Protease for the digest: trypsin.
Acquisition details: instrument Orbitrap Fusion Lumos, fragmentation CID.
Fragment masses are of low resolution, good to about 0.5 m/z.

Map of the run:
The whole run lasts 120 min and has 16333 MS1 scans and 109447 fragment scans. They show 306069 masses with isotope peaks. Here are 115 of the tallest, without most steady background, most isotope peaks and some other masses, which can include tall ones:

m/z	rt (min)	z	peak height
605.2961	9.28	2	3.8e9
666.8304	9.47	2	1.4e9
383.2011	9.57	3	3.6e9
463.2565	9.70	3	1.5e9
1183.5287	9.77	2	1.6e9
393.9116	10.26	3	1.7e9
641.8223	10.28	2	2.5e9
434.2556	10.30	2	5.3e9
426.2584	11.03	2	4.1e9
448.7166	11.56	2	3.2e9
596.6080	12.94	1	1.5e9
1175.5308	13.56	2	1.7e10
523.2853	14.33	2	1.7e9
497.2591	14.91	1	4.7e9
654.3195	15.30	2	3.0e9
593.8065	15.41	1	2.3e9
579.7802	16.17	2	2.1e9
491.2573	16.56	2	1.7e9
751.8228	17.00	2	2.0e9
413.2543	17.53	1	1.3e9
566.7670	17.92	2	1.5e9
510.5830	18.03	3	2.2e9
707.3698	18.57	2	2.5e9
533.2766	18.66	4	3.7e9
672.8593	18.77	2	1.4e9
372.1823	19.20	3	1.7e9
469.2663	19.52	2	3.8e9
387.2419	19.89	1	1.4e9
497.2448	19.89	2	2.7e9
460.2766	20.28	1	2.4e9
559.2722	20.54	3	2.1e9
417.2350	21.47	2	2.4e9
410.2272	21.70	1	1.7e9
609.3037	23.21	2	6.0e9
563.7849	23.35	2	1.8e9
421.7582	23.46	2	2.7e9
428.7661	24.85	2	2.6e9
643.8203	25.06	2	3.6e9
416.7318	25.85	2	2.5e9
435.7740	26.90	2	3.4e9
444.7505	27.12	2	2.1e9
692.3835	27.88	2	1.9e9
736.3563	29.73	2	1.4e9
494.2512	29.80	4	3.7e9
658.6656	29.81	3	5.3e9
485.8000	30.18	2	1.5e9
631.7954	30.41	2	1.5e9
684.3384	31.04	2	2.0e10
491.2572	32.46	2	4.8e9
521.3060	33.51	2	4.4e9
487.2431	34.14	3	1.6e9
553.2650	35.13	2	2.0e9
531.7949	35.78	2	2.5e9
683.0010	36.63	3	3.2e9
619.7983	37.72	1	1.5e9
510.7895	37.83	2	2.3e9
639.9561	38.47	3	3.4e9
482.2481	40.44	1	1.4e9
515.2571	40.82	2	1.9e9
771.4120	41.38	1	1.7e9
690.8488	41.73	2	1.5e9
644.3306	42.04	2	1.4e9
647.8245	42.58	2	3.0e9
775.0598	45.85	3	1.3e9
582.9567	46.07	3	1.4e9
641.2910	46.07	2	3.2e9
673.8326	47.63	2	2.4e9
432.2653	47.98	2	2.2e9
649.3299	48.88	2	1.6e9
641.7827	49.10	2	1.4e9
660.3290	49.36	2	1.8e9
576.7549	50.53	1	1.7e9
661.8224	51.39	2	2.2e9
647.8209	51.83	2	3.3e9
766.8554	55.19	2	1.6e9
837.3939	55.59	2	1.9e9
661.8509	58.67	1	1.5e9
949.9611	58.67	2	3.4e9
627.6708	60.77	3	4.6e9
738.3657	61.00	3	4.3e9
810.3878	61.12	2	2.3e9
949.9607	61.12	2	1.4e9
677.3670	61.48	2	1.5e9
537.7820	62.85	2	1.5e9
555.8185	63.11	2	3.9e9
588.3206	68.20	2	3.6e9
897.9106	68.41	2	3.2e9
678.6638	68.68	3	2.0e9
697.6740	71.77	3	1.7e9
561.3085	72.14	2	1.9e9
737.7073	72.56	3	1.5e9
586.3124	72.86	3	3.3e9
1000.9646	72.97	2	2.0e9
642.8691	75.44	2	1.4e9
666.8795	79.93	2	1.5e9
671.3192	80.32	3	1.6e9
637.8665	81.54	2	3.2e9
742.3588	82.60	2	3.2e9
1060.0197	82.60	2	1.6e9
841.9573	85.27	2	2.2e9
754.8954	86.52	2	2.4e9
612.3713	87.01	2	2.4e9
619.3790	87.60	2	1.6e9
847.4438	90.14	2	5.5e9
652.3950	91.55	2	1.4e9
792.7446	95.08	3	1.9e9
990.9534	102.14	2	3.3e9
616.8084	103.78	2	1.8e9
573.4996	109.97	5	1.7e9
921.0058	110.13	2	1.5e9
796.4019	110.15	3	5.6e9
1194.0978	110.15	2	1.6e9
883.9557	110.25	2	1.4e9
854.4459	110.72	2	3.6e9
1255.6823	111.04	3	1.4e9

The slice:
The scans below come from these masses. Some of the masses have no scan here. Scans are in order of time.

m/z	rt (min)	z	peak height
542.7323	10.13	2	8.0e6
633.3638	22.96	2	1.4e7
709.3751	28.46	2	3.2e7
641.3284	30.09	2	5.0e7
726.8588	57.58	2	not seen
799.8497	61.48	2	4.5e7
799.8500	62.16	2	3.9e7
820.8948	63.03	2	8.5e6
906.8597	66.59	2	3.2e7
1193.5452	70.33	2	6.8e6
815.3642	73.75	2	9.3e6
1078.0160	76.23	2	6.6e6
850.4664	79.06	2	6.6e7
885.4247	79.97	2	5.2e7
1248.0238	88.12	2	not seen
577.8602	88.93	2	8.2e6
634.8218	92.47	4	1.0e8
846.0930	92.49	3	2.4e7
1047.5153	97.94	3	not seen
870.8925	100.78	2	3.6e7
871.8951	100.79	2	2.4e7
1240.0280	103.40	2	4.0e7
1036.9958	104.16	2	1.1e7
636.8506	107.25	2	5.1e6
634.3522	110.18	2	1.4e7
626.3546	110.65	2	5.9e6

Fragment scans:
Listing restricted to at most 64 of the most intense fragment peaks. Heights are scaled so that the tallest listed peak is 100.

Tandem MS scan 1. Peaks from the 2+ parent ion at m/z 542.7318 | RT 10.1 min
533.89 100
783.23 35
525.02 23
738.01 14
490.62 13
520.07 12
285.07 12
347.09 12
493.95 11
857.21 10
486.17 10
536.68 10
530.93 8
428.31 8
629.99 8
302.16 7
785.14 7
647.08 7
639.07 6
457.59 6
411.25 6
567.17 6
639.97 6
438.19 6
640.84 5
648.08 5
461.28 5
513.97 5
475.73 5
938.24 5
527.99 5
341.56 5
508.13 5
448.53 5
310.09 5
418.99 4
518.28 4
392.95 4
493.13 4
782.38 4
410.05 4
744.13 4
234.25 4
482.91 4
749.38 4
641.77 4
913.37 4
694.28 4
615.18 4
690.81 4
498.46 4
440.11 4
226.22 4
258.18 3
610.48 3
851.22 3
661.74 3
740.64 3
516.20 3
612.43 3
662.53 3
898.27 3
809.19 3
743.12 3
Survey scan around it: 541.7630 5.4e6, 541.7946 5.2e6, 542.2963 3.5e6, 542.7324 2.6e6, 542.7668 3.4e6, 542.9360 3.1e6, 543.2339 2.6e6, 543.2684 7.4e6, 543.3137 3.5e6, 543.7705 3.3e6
What each peak is: y2 +YK 310.09, y3 +Q 438.19, y4 +E 567.17, y6 +SE 783.23, y7 +D 898.27, b2 +WD 302.16, b5 +SEE 647.08, b7 +QY 938.24, prec-H2O^2+ 533.89
Call: WDSEEQYK [85%]

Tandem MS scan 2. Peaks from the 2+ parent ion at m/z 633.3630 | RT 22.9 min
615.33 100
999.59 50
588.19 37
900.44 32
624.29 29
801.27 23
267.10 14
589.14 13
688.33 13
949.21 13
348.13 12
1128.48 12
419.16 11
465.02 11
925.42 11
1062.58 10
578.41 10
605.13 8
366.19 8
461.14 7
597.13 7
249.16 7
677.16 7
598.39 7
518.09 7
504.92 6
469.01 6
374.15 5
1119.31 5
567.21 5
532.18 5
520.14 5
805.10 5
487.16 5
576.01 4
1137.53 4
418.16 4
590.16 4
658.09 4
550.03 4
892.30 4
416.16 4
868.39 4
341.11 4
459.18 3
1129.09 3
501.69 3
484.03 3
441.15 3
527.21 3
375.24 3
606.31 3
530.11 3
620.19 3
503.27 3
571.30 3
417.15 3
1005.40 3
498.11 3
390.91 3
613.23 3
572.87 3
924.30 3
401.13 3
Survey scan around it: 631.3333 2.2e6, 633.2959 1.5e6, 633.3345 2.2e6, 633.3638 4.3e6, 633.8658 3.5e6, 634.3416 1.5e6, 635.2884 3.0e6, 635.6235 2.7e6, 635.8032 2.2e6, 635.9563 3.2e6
What each peak is: y4 374.15, y5 +S 461.14, y7 +VQ 688.33, y8 +L 801.27, y9 +V 900.44, y10 +V 999.59, y11 +E 1128.48, b2 +HE 267.10, b3 +V 366.19, b4 +V 465.02, b5 +L 578.41, b6 +V 677.16, b8 +QS 892.30, b9 +G 949.21, b10 +I 1062.58, y6-H2O 571.30, b3-H2O 348.13, prec-H2O^2+ 624.29
Call: HEVVLVQSGIGK [99%]

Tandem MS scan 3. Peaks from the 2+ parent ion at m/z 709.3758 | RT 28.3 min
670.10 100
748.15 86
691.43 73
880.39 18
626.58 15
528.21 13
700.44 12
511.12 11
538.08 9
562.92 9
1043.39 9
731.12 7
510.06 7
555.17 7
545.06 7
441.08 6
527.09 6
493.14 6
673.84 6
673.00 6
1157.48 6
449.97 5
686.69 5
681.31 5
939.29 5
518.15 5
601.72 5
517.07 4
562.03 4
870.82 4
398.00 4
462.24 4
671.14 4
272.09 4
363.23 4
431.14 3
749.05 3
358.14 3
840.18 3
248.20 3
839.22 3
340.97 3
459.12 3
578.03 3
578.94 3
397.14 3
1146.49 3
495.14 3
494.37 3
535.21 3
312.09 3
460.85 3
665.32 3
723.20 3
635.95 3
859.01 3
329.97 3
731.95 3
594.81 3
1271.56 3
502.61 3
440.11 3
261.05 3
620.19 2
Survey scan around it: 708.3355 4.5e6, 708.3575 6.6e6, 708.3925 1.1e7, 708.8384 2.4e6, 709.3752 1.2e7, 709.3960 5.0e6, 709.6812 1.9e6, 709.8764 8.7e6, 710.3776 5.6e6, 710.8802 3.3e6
What each peak is: y2 +NK 261.05, y4 +YN 538.08, y6 +PI 748.15, y10 1146.49, b2 +RD 272.09, b5 +VLA 555.17, b6 +D 670.10, b8 +PI 880.39, b9 +Y 1043.39, b10 +N 1157.48, b11 +N 1271.56, prec-H2O^2+ 700.44, b6 isotope 671.14, y6 isotope 749.05
Call: RDVLADPIYNNK [99%]

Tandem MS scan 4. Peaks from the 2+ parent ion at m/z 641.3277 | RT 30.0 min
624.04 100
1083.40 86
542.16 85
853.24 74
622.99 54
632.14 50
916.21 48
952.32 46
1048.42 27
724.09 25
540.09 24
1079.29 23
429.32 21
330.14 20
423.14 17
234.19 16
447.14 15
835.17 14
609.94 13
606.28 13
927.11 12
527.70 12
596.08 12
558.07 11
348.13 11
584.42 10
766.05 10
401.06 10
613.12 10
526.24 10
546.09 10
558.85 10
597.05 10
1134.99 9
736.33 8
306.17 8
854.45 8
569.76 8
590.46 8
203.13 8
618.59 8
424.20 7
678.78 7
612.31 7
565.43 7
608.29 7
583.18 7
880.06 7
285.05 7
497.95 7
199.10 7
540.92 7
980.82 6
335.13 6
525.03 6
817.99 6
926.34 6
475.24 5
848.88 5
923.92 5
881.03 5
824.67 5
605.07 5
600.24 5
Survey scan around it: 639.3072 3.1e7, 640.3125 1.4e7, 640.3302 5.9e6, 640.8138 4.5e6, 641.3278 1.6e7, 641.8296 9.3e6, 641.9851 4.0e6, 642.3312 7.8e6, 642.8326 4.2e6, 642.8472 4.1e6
What each peak is: y2 +SK 234.19, y4 +NV 447.14, y5 +Y 609.94, y6 +N 724.09, y7 +E 853.24, y8 +V 952.32, y9 +M 1083.40, y9^2+ 542.16, b2 +VV 199.10, b3 +M 330.14, b4 +V 429.32, b5 +E 558.07, b9 1048.42, b5-H2O 540.09, a4 401.06, b7 or y7-H2O 835.17, prec-H2O^2+ 632.14, b5-H2O isotope 540.92
Call: VVMVENYNVSK [99%]

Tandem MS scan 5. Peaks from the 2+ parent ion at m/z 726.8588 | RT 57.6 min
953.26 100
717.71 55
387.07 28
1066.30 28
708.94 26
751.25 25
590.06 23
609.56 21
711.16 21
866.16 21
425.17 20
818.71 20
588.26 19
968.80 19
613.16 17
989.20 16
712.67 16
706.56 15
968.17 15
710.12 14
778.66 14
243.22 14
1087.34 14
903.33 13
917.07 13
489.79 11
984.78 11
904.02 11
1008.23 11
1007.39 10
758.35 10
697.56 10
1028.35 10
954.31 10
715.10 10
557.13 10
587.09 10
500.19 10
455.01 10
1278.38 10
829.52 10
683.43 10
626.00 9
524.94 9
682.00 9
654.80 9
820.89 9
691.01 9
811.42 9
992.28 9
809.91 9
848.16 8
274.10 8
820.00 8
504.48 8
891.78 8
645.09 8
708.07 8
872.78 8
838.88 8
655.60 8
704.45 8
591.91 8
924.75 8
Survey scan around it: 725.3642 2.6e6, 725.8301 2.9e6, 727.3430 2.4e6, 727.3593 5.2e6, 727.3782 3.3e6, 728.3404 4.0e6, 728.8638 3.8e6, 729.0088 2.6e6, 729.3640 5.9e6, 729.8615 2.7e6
What each peak is: y3 +HIR 425.17, y4 +Y 588.26, y5 +Y 751.25, y6 +D 866.16, y7 +S 953.26, y8 +L 1066.30, y10^2+ +EL 654.80, y11^2+ +G 683.43, b3 +SGE 274.10, b4 +L 387.07, b5 +L 500.19, b6 +S 587.09, b9 +DYY 1028.35, b11 +HI 1278.38, prec-H2O^2+ 717.71, y7 isotope 954.31
Call: SGELLSDYYHIR [99%]

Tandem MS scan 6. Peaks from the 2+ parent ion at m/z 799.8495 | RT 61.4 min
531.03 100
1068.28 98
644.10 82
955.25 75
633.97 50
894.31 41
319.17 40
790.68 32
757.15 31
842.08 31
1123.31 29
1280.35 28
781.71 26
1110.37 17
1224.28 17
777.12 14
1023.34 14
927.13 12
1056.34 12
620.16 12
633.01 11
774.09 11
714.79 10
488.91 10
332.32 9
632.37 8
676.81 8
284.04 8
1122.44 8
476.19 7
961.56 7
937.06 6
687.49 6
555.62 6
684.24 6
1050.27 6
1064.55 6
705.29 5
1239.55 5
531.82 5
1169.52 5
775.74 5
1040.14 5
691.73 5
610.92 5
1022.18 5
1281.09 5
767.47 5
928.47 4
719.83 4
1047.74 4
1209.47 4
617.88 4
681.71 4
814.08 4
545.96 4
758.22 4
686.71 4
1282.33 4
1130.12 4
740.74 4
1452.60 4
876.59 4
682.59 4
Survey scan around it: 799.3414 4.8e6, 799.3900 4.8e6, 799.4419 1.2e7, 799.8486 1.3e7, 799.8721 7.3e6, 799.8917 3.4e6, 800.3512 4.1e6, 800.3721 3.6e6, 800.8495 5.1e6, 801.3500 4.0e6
What each peak is: y3 +GSR 319.17, y5 +PD 531.03, y6 +L 644.10, y7 +I 757.15, y8 +H 894.31, y9 +E 1023.34, y10 +S 1110.37, y10^2+ 555.62, y11 +E 1239.55, y11^2+ 620.16, b3 +C[Nethylmaleimide]ME 488.91, b6 +SEH 842.08, b7 +I 955.25, b8 +L 1068.28, b10 +PD 1280.35, y12-H2O^2+ 676.81, b8-H2O 1050.27, a6 814.08, a7 927.13, prec-H2O^2+ 790.68, y7 isotope 758.22
Call: C[Nethylmaleimide]MESEHILPDGSR [99%]

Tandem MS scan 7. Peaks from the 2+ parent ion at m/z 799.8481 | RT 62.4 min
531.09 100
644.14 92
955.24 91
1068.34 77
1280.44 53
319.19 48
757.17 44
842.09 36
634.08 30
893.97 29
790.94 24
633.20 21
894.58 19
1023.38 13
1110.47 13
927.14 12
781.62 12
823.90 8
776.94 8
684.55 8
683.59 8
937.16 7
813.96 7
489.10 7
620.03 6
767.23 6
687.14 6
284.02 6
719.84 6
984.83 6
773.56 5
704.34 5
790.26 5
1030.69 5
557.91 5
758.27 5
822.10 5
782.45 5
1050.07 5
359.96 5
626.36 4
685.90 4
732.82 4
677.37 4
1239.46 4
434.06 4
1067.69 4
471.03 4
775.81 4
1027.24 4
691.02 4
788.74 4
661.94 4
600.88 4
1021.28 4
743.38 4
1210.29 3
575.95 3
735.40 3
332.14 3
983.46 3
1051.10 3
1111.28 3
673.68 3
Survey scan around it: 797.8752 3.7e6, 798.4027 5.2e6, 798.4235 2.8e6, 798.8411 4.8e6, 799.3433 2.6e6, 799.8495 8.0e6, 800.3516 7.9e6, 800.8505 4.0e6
Same precursor as scan 6. Shared peaks include that scan's y3, y5, y6, y7, y8, y9, y10 and y11.
What each peak is: y3 +GSR 319.19, y4 +D 434.06, y5 +P 531.09, y6 +L 644.14, y7 +I 757.17, y8 +H 894.58, y9 +E 1023.38, y10 +S 1110.47, y11 +E 1239.46, y12^2+ +M 685.90, b2 +C[Nethylmaleimide]M 359.96, b3 +E 489.10, b4 +S 575.95, b6 +EH 842.09, b7 +I 955.24, b8 +L 1068.34, b10 +PD 1280.44, y6-H2O 626.36, b3-H2O 471.03, b5-H2O 687.14, b7-H2O 937.16, a2 332.14, a7 927.14, prec-H2O^2+ 790.94, y7 isotope 758.27, y10 isotope 1111.28
Call: C[Nethylmaleimide]MESEHILPDGSR [99%]

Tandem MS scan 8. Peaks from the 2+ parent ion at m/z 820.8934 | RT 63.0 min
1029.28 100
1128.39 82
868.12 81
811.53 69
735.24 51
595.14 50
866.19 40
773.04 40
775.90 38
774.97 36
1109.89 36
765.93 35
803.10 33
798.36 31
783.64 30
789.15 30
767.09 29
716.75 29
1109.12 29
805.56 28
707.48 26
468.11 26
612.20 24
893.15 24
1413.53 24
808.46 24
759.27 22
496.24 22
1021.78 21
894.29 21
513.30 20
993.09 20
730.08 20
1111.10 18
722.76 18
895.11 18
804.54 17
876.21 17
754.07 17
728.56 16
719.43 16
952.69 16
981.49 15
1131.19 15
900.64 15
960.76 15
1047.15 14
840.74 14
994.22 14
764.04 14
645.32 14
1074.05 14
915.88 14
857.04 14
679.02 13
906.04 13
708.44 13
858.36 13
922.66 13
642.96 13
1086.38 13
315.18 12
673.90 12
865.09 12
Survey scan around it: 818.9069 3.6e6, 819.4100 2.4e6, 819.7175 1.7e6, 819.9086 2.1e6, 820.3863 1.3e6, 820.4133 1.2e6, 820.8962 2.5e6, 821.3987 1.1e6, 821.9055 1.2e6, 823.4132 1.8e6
What each peak is: y7 735.24, y8 +M 866.19, y9 +Y 1029.28, y10 +V 1128.39, y13 +DGI 1413.53, y13^2+ 707.48, b6 612.20, b6-NH3 595.14, a3 315.18, prec-H2O^2+ 811.53
Call: QVDGIVYMGSSLDEK [90%]

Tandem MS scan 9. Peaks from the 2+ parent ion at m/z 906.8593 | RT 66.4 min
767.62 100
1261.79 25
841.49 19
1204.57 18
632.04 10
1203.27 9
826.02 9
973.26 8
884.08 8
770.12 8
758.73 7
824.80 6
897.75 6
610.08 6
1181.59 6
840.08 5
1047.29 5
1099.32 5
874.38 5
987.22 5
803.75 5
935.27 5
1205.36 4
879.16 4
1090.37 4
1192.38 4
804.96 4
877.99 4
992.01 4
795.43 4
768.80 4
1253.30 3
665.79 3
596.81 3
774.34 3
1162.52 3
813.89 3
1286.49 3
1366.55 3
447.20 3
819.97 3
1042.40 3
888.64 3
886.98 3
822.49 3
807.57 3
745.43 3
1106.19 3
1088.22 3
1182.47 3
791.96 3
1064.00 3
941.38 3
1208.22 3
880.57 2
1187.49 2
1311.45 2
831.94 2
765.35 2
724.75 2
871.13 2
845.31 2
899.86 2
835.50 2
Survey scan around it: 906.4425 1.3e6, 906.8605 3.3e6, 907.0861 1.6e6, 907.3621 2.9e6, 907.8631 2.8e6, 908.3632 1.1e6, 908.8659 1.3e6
What each peak is: -
Call: none found

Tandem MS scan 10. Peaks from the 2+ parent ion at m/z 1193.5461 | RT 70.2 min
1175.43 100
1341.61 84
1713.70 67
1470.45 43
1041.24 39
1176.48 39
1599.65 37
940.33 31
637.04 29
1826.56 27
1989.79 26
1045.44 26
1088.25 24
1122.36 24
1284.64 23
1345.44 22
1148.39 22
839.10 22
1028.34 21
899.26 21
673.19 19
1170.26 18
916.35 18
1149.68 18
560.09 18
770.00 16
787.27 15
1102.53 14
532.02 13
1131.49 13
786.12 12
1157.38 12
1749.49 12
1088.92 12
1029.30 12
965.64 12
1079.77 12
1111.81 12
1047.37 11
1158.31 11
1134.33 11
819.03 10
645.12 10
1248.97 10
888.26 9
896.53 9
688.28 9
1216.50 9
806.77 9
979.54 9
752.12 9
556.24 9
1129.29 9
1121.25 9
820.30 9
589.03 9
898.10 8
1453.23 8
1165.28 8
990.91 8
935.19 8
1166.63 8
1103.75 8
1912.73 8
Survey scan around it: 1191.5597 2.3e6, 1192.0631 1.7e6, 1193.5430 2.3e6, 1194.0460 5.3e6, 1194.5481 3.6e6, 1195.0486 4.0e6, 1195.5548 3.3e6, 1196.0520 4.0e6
What each peak is: y6 637.04, y7 +D 752.12, y8 +S 839.10, y9 +T 940.33, y10 +T 1041.24, y11 +E 1170.26, y12 +N 1284.64, y13 +G 1341.61, y14 +E 1470.45, y15 +E 1599.65, y16 +N 1713.70, y17 +L 1826.56, y18 +Y 1989.79, y19^2+ +W 1088.25, b4 560.09, b5 +L 673.19, b6 +N 787.27, b7 +E 916.35, b8 +E 1045.44, b9 +G 1102.53, b10 +N 1216.50, b11 +E 1345.44, b15 1749.49, b16 +Y 1912.73, b7-H2O 898.10, b7-NH3 899.26, b8-NH3 1028.34, a4 532.02, a5 645.12, a7 888.26, b8-NH3 isotope 1029.30
Call: PLWYLNEEGNETTSDYNAAAK [99%]

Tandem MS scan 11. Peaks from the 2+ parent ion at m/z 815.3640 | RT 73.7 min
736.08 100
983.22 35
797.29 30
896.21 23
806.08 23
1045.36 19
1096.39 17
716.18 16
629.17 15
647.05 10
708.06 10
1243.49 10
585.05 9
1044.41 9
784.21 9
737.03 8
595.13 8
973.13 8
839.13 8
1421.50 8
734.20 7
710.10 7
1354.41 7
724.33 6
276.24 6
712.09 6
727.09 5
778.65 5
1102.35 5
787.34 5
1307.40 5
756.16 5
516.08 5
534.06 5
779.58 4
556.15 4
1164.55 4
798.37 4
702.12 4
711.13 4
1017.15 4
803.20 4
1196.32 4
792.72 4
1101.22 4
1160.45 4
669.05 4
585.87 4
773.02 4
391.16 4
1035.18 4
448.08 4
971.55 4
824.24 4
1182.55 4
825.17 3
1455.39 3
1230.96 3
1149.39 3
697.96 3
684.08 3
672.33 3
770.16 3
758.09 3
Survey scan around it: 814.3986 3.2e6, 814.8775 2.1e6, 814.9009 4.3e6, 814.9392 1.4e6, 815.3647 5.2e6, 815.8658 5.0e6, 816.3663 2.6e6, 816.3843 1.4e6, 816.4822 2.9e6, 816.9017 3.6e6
What each peak is: y3 +DTR 391.16, y4 +G 448.08, y5 +F 595.13, y6 +E 724.33, y7 +D 839.13, y8 +G 896.21, y9 +S 983.22, y10 +L 1096.39, y11 +F 1243.49, y13^2+ +PM 736.08, b5 534.06, b6 +L 647.05, b7 +S 734.20, b10 +GDE 1035.18, b13 +FGD 1354.41, b14 +T 1455.39, b5-H2O 516.08, b6-H2O 629.17, b7-H2O 716.18, prec-H2O^2+ 806.08
Call: GTPMFLSGDEFGDTR [99%]

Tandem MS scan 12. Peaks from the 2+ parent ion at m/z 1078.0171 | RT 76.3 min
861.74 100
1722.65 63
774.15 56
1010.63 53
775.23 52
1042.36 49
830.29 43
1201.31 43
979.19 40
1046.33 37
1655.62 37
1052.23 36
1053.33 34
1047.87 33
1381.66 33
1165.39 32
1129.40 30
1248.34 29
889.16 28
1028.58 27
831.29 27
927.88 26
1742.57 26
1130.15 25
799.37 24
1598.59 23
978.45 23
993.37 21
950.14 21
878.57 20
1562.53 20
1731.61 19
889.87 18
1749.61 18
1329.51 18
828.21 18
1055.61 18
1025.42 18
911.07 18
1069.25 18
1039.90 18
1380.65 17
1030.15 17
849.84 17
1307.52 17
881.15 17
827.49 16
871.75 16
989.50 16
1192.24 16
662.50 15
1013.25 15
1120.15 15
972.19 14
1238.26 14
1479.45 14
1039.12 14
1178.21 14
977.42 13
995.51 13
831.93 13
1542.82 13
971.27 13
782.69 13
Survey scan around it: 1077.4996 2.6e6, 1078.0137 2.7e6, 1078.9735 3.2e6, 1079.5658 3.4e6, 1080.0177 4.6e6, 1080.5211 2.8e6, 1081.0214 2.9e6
What each peak is: y8 774.15, y9 +D 889.16, y10 +Y 1052.23, y11 +I 1165.39, y15^2+ 799.37, y18^2+ +ISG 927.88, y19^2+ +T 978.45, b10 989.50, b13 +IYD 1380.65, b10-H2O 971.27
Call: VVTISGPDGYIYDPDGVSGDK with an M+1 precursor [90%]

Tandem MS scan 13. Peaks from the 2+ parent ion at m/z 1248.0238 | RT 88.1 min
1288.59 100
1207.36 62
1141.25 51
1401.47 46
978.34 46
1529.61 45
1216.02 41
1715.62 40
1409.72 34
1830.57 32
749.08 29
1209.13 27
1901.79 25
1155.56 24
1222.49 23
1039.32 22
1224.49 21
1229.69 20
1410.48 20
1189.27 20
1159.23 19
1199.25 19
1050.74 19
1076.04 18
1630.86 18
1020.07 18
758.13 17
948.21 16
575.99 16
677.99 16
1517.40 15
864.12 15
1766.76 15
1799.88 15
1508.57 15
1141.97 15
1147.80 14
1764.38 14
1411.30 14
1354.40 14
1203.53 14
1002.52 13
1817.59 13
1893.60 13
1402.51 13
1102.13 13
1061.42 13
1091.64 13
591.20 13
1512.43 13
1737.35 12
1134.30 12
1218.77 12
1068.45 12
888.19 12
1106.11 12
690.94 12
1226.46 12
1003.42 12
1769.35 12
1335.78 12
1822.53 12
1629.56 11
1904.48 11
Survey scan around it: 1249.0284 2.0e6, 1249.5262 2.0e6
What each peak is: y4 591.20, y5 +S 677.99, y6 +A 749.08, y7 +D 864.12, y8 +N 978.34, y9 +Y 1141.25, y10 +M[Oxidation] 1288.59, y11 +I 1401.47, y12 +Q 1529.61, y13 +W 1715.62, y14 +D 1830.57, y15 +A 1901.79, y18^2+ +DSV 1102.13, b10 1207.36, b11 +M[Oxidation] 1354.40, b12 +Y 1517.40, b15 +NDA 1817.59, b16 +S 1904.48, y12-NH3 1512.43, b5-H2O 575.99, b8-H2O 948.21, b10-H2O 1189.27, y11 isotope 1402.51
Call: YEDSVADWQIM[Oxidation]YNDASWETR [99%]

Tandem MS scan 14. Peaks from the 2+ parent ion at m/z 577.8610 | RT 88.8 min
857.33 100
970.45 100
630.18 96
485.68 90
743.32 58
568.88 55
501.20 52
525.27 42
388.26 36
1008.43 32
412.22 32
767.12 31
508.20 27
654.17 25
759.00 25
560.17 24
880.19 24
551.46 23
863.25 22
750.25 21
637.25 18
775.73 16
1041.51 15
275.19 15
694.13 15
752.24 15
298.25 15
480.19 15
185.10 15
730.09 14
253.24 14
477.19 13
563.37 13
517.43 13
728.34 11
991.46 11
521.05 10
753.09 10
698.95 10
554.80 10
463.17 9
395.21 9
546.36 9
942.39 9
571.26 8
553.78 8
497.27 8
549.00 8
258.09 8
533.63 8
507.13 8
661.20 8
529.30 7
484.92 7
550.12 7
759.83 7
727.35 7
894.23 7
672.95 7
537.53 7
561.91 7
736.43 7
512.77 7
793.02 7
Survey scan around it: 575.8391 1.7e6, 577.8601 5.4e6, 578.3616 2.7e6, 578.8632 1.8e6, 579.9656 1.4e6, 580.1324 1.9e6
What each peak is: y2 +QK 275.19, y3 +L 388.26, y4 +I 501.20, y5 +E 630.18, y6 +L 743.32, y7 +N 857.33, y8 +L 970.45, y8^2+ 485.68, y9 +A 1041.51, b2 +LA 185.10, b3 +L 298.25, b4 +N 412.22, b5 +L 525.27, b6 +E 654.17, b7 +I 767.12, b9 +LQ 1008.43, y2-NH3 258.09, b4-NH3 395.21, b5-H2O 507.13, b5-NH3 508.20, b6-NH3 637.25, b7-NH3 750.25, b8-NH3 863.25, b9-NH3 991.46, a5 497.27, prec-H2O^2+ 568.88
Call: LALNLEILQK [99%]

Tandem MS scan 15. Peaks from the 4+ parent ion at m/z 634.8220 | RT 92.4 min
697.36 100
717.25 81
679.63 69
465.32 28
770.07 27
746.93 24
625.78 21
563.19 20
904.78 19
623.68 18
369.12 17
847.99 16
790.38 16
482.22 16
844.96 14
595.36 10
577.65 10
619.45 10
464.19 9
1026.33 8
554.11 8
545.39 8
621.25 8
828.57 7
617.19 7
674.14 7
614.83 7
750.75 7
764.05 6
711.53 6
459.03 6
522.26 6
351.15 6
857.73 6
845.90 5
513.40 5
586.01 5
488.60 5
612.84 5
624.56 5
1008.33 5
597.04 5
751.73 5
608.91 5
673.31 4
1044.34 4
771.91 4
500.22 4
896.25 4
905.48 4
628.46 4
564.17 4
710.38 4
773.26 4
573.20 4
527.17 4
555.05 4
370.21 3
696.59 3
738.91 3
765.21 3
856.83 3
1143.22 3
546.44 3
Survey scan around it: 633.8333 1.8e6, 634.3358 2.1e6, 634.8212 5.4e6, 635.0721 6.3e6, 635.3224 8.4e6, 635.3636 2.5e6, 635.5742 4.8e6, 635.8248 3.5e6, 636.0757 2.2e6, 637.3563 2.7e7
What each peak is: y10^2+ 595.36, y11^2+ +G 623.68, y12^2+ +F 697.36, y12^3+ 465.32, y13^2+ +V 746.93, y14^2+ +S 790.38, y15^2+ +D 847.99, y16^2+ +N 904.78, y18^3+ +DL 679.63, y19^3+ +I 717.25, y21^3+ +GT 770.07, b5 500.22, b10 1044.34, b4-H2O 369.12, b5-H2O 482.22, b7-H2O 710.38, b10-H2O 1026.33, b11-H2O^2+ 563.19, b4-H2O isotope 370.21
Call: EVGTIDLNDSVFGVEVNDHLVHK [99%]

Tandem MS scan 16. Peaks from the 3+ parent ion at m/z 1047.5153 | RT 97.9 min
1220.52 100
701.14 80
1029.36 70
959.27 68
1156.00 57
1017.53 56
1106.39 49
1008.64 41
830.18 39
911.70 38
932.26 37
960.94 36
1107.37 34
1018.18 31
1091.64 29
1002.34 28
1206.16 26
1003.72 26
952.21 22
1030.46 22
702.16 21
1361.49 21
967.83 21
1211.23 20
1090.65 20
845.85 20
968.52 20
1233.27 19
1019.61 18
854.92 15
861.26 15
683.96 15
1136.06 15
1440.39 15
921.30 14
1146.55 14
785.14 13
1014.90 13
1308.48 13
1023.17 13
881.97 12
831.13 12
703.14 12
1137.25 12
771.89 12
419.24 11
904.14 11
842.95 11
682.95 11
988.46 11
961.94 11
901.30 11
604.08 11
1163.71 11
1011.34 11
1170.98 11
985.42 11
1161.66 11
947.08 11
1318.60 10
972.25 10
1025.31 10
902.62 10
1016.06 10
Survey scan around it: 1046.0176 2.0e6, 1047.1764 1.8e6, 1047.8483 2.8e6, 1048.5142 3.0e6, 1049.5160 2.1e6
What each peak is: y4 419.24, y6 +GQ 604.08, y7 +P 701.14, y8 +E 830.18, y9 +E 959.27, y10 +F 1106.39, y12 +LV 1318.60, y18^2+ 1019.61, b16^2+ 854.92, b17^2+ +L 911.70, b18^2+ +L 967.83, b19^2+ +V 1017.53, b21^2+ +FE 1156.00, b22^2+ +E 1220.52, b25^2+ +PGQ 1361.49, b27^2+ +GT 1440.39, b16-H2O^2+ 845.85, b21-H2O^2+ 1146.55, y7 isotope 702.16, y8 isotope 831.13, y10 isotope 1107.37
Call: LISEGTYGSGHINDTYLLVFEEPGQGTNK with an M+1 precursor [90%]

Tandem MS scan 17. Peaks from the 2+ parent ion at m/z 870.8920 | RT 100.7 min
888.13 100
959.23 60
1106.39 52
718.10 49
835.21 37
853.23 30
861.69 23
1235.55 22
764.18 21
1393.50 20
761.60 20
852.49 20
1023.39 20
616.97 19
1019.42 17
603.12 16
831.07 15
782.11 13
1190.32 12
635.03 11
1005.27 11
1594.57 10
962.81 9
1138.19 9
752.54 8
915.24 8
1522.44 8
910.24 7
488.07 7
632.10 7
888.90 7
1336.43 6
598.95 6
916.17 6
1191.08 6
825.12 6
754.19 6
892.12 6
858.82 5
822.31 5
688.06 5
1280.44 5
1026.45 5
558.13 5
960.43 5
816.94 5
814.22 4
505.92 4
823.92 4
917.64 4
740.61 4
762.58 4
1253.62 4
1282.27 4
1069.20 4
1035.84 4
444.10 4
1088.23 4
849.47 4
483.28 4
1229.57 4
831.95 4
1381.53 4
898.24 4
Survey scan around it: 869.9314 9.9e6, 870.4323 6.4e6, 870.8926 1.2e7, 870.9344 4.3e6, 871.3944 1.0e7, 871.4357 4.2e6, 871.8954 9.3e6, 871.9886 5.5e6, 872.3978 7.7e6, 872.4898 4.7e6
What each peak is: y4 603.12, y5 +D 718.10, y6 +L 831.07, y7 +G 888.13, y8 +A 959.23, y9 +F 1106.39, y10 +E 1235.55, y11 +T 1336.43, y12 +G 1393.50, y13 +E 1522.44, y13^2+ 761.60, b5 505.92, b6 +E 635.03, b7 +F 782.11, b8 +A 853.23, b9 +G 910.24, b10 +L 1023.39, b11 +D 1138.19, b14 +DC[Nethylmaleimide]L 1594.57, y6-NH3 814.22, y9-H2O 1088.23, b6-H2O 616.97, b7-H2O 764.18, b9-H2O 892.12, b10-H2O 1005.27, a7 754.19, a8 825.12, y14^2+ or b8-H2O 835.21, prec-H2O^2+ 861.69, y6 isotope 831.95, y8 isotope 960.43
Call: AFEGTEFAGLDDC[Nethylmaleimide]LK [99%]

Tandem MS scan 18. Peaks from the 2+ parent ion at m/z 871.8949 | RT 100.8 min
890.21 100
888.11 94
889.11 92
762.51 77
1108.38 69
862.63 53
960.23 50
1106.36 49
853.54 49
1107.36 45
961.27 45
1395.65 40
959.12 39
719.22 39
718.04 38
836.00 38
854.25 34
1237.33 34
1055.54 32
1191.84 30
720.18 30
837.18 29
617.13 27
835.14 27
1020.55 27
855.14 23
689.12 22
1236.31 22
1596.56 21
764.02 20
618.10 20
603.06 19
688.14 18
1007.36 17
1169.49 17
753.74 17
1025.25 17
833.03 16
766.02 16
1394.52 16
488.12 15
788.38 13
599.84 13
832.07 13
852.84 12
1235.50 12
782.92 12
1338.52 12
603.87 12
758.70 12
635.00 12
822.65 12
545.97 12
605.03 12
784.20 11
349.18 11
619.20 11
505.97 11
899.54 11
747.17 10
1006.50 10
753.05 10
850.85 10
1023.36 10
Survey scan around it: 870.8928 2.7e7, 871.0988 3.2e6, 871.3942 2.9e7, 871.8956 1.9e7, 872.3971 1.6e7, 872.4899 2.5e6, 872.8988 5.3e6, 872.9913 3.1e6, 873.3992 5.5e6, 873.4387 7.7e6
What each peak is: y3 +C[Nethylmaleimide]LK 488.12, y4 +D 603.06, y5 +D 718.04, y7 +GL 888.11, y8 +A 959.12, y9 +F 1106.36, y10 +E 1235.50, b5 505.97, b6 +E 635.00, b10 1023.36, b6-H2O 617.13, b7-H2O 764.02, b8-H2O or y14^2+ 835.14, prec-NH3^2+ 862.63
Call: AFEGTEFAGLDDC[Nethylmaleimide]LK with an M+2 precursor [99%]

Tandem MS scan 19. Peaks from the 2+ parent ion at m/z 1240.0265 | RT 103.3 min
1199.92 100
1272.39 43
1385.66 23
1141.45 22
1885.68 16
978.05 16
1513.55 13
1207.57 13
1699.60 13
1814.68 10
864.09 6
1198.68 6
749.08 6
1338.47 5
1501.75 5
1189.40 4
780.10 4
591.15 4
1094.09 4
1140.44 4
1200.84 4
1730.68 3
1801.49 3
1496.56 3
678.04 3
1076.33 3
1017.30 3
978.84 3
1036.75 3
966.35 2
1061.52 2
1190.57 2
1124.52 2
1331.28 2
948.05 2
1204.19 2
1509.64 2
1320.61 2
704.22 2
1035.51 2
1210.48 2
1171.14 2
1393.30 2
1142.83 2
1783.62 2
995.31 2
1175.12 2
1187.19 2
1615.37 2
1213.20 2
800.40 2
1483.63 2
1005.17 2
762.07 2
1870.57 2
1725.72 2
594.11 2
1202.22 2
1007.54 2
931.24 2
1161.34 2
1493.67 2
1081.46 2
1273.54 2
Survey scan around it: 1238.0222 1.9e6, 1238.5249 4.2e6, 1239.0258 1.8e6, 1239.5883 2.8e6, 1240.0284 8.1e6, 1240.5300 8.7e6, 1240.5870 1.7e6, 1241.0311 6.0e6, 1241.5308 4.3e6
Compared with scan 13, the neutral mass is about 15.99 Da lighter. Recurring here: that scan's b10, y4, y5, y6, y7, y8 and y9. Shifted by that mass: scan 13's b11 to 1338.47, b15 to 1801.49, y10 to 1272.39, y11 to 1385.66, y12 to 1513.55.
What each peak is: y4 591.15, y5 +S 678.04, y6 +A 749.08, y7 +D 864.09, y8 +N 978.05, y9 +Y 1141.45, y10 +M 1272.39, y11 +I 1385.66, y12 +Q 1513.55, y13 +W 1699.60, y14 +D 1814.68, y15 +A 1885.68, b7 780.10, b8 +W 966.35, b10 +QI 1207.57, b11 +M 1338.47, b14 +YND 1730.68, b15 +A 1801.49, y12-NH3 1496.56, b8-H2O 948.05, b9-H2O 1076.33, b10-H2O 1189.40, b11-H2O 1320.61, b15-H2O 1783.62, b10-H2O isotope 1190.57, y10 isotope 1273.54
Call: YEDSVADWQIMYNDASWETR [99%]

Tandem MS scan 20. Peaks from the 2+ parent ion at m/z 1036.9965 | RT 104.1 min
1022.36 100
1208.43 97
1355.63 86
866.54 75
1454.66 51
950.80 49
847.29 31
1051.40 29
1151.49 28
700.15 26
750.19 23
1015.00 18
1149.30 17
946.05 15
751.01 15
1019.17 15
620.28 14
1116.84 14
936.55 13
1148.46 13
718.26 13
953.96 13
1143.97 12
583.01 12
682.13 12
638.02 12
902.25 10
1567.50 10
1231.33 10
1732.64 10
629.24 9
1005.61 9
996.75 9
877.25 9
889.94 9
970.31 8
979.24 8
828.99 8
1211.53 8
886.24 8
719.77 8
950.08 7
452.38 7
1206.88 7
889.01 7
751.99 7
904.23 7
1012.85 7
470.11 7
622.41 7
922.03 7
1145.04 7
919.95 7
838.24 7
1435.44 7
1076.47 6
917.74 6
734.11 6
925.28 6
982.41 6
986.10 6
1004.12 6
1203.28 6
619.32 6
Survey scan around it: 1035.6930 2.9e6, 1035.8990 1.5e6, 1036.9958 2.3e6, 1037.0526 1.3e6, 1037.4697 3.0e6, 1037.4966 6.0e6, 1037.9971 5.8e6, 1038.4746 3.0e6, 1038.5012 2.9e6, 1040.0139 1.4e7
What each peak is: y7 838.24, y8 +S 925.28, y9 +P 1022.36, y10 +E 1151.49, y11 +G 1208.43, y12 +F 1355.63, y13 +V 1454.66, b6 619.32, b7 +V 718.26, b10 +FGE 1051.40, b11 +P 1148.46, y5-H2O 620.28, b7-H2O 700.15, b8-H2O 847.29, b9-H2O 904.23
Call: EAMSSIVFGEPSSLTDQFK [99%]

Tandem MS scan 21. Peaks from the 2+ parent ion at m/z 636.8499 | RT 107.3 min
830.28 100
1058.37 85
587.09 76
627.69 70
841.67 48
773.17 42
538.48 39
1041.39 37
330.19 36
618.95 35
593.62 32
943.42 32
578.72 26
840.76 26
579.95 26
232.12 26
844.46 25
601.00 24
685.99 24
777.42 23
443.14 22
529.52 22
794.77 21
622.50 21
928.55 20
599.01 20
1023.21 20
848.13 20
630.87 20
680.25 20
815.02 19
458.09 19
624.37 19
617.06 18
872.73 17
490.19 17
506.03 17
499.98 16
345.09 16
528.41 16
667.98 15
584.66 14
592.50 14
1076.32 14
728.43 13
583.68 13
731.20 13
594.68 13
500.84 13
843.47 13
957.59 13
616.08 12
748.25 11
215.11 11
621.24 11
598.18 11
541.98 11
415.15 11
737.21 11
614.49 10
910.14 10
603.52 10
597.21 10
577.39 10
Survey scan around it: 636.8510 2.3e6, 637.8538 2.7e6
What each peak is: y2 +GR 232.12, y3 +L 345.09, y4 +L 458.09, y5 +E 587.09, y6 +W 773.17, y7 +G 830.28, y8 +L 943.42, y9 +D 1058.37, b2 +TL 215.11, b3 +D 330.19, b4 +L 443.14, b5 +G 499.98, b9 1041.39, a4 415.15, prec-H2O^2+ 627.69
Call: TLDLGWELLGR [99%]

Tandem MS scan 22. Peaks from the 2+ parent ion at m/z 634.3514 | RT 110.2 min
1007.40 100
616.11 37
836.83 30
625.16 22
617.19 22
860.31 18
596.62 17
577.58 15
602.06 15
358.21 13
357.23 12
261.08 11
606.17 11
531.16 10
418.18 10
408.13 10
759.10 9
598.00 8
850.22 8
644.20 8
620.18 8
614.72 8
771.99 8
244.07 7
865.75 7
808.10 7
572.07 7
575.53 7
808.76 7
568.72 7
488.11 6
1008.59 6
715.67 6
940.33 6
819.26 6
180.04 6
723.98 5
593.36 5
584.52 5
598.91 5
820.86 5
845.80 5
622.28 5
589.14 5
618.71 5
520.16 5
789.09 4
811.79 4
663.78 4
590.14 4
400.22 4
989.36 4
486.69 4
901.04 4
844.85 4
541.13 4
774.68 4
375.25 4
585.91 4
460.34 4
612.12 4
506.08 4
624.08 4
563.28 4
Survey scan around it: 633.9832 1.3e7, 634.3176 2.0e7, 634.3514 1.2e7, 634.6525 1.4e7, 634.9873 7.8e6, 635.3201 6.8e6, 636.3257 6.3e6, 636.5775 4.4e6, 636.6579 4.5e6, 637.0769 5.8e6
What each peak is: y4 418.18, y5 +L 531.16, y6 +I 644.20, y7 +D 759.10, y8 +T 860.31, y9 +F 1007.40, y10^2+ +M[Oxidation] 577.58, b2 +LM[Oxidation] 261.08, b3 +F 408.13, b5 +TD 624.08, b7 +IL 850.22, y9-H2O 989.36, b5-H2O 606.17, prec-H2O^2+ 625.16, y9 isotope 1008.59
Call: LM[Oxidation]FTDILGTLK [99%]

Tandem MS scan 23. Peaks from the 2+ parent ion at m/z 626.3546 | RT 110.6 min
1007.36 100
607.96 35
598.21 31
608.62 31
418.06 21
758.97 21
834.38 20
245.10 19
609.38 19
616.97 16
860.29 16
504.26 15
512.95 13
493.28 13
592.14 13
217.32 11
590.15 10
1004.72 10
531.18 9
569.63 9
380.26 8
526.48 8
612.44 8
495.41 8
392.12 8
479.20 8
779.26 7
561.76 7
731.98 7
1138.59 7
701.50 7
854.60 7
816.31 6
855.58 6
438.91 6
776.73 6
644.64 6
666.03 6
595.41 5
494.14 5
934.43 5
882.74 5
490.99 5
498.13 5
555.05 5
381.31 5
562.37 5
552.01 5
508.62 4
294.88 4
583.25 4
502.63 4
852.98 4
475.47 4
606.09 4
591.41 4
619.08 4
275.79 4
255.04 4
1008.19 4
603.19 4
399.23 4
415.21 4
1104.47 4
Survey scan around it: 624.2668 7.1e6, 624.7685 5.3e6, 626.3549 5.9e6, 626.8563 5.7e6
Compared with scan 22, the neutral mass is about 15.99 Da lighter. Recurring here: scan 22's y4, y5, y8 and y9. Shifted by that mass, divided by the ion's charge: that scan's b2 to 245.10, b3 to 392.12, b5 to 607.96, b7 to 834.38, y10^2+ to 569.63.
What each peak is: y4 418.06, y5 +L 531.18, y7^2+ +DI 380.26, y8 +T 860.29, y9 +F 1007.36, y9^2+ 504.26, y10 +M 1138.59, y10^2+ 569.63, b2 +LM 245.10, b3 +F 392.12, b4 +T 493.28, b5 +D 607.96, b7 +IL 834.38, y9-H2O^2+ 495.41, b5-H2O 590.15, b7-H2O 816.31, prec-H2O^2+ 616.97, b4 isotope 494.14, y9 isotope 1008.19
Call: LMFTDILGTLK [99%]

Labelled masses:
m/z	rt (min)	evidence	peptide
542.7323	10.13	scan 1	WDSEEQYK
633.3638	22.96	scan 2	HEVVLVQSGIGK
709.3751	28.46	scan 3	RDVLADPIYNNK
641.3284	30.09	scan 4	VVMVENYNVSK
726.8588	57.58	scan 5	SGELLSDYYHIR
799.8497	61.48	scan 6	C[Nethylmaleimide]MESEHILPDGSR
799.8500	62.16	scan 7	C[Nethylmaleimide]MESEHILPDGSR
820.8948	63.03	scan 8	QVDGIVYMGSSLDEK
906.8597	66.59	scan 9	no label
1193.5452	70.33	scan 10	PLWYLNEEGNETTSDYNAAAK
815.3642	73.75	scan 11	GTPMFLSGDEFGDTR
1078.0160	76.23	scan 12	VVTISGPDGYIYDPDGVSGDK with an M+1 precursor
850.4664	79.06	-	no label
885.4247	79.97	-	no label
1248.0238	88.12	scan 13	YEDSVADWQIM[Oxidation]YNDASWETR
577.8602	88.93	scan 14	LALNLEILQK
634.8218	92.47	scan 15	EVGTIDLNDSVFGVEVNDHLVHK
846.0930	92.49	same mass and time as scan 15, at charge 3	EVGTIDLNDSVFGVEVNDHLVHK
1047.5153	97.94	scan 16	LISEGTYGSGHINDTYLLVFEEPGQGTNK with an M+1 precursor
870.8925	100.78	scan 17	AFEGTEFAGLDDC[Nethylmaleimide]LK
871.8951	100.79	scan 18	AFEGTEFAGLDDC[Nethylmaleimide]LK with an M+2 precursor
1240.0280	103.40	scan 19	YEDSVADWQIMYNDASWETR
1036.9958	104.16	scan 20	EAMSSIVFGEPSSLTDQFK
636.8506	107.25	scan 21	TLDLGWELLGR
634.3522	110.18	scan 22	LM[Oxidation]FTDILGTLK
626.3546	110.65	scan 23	LMFTDILGTLK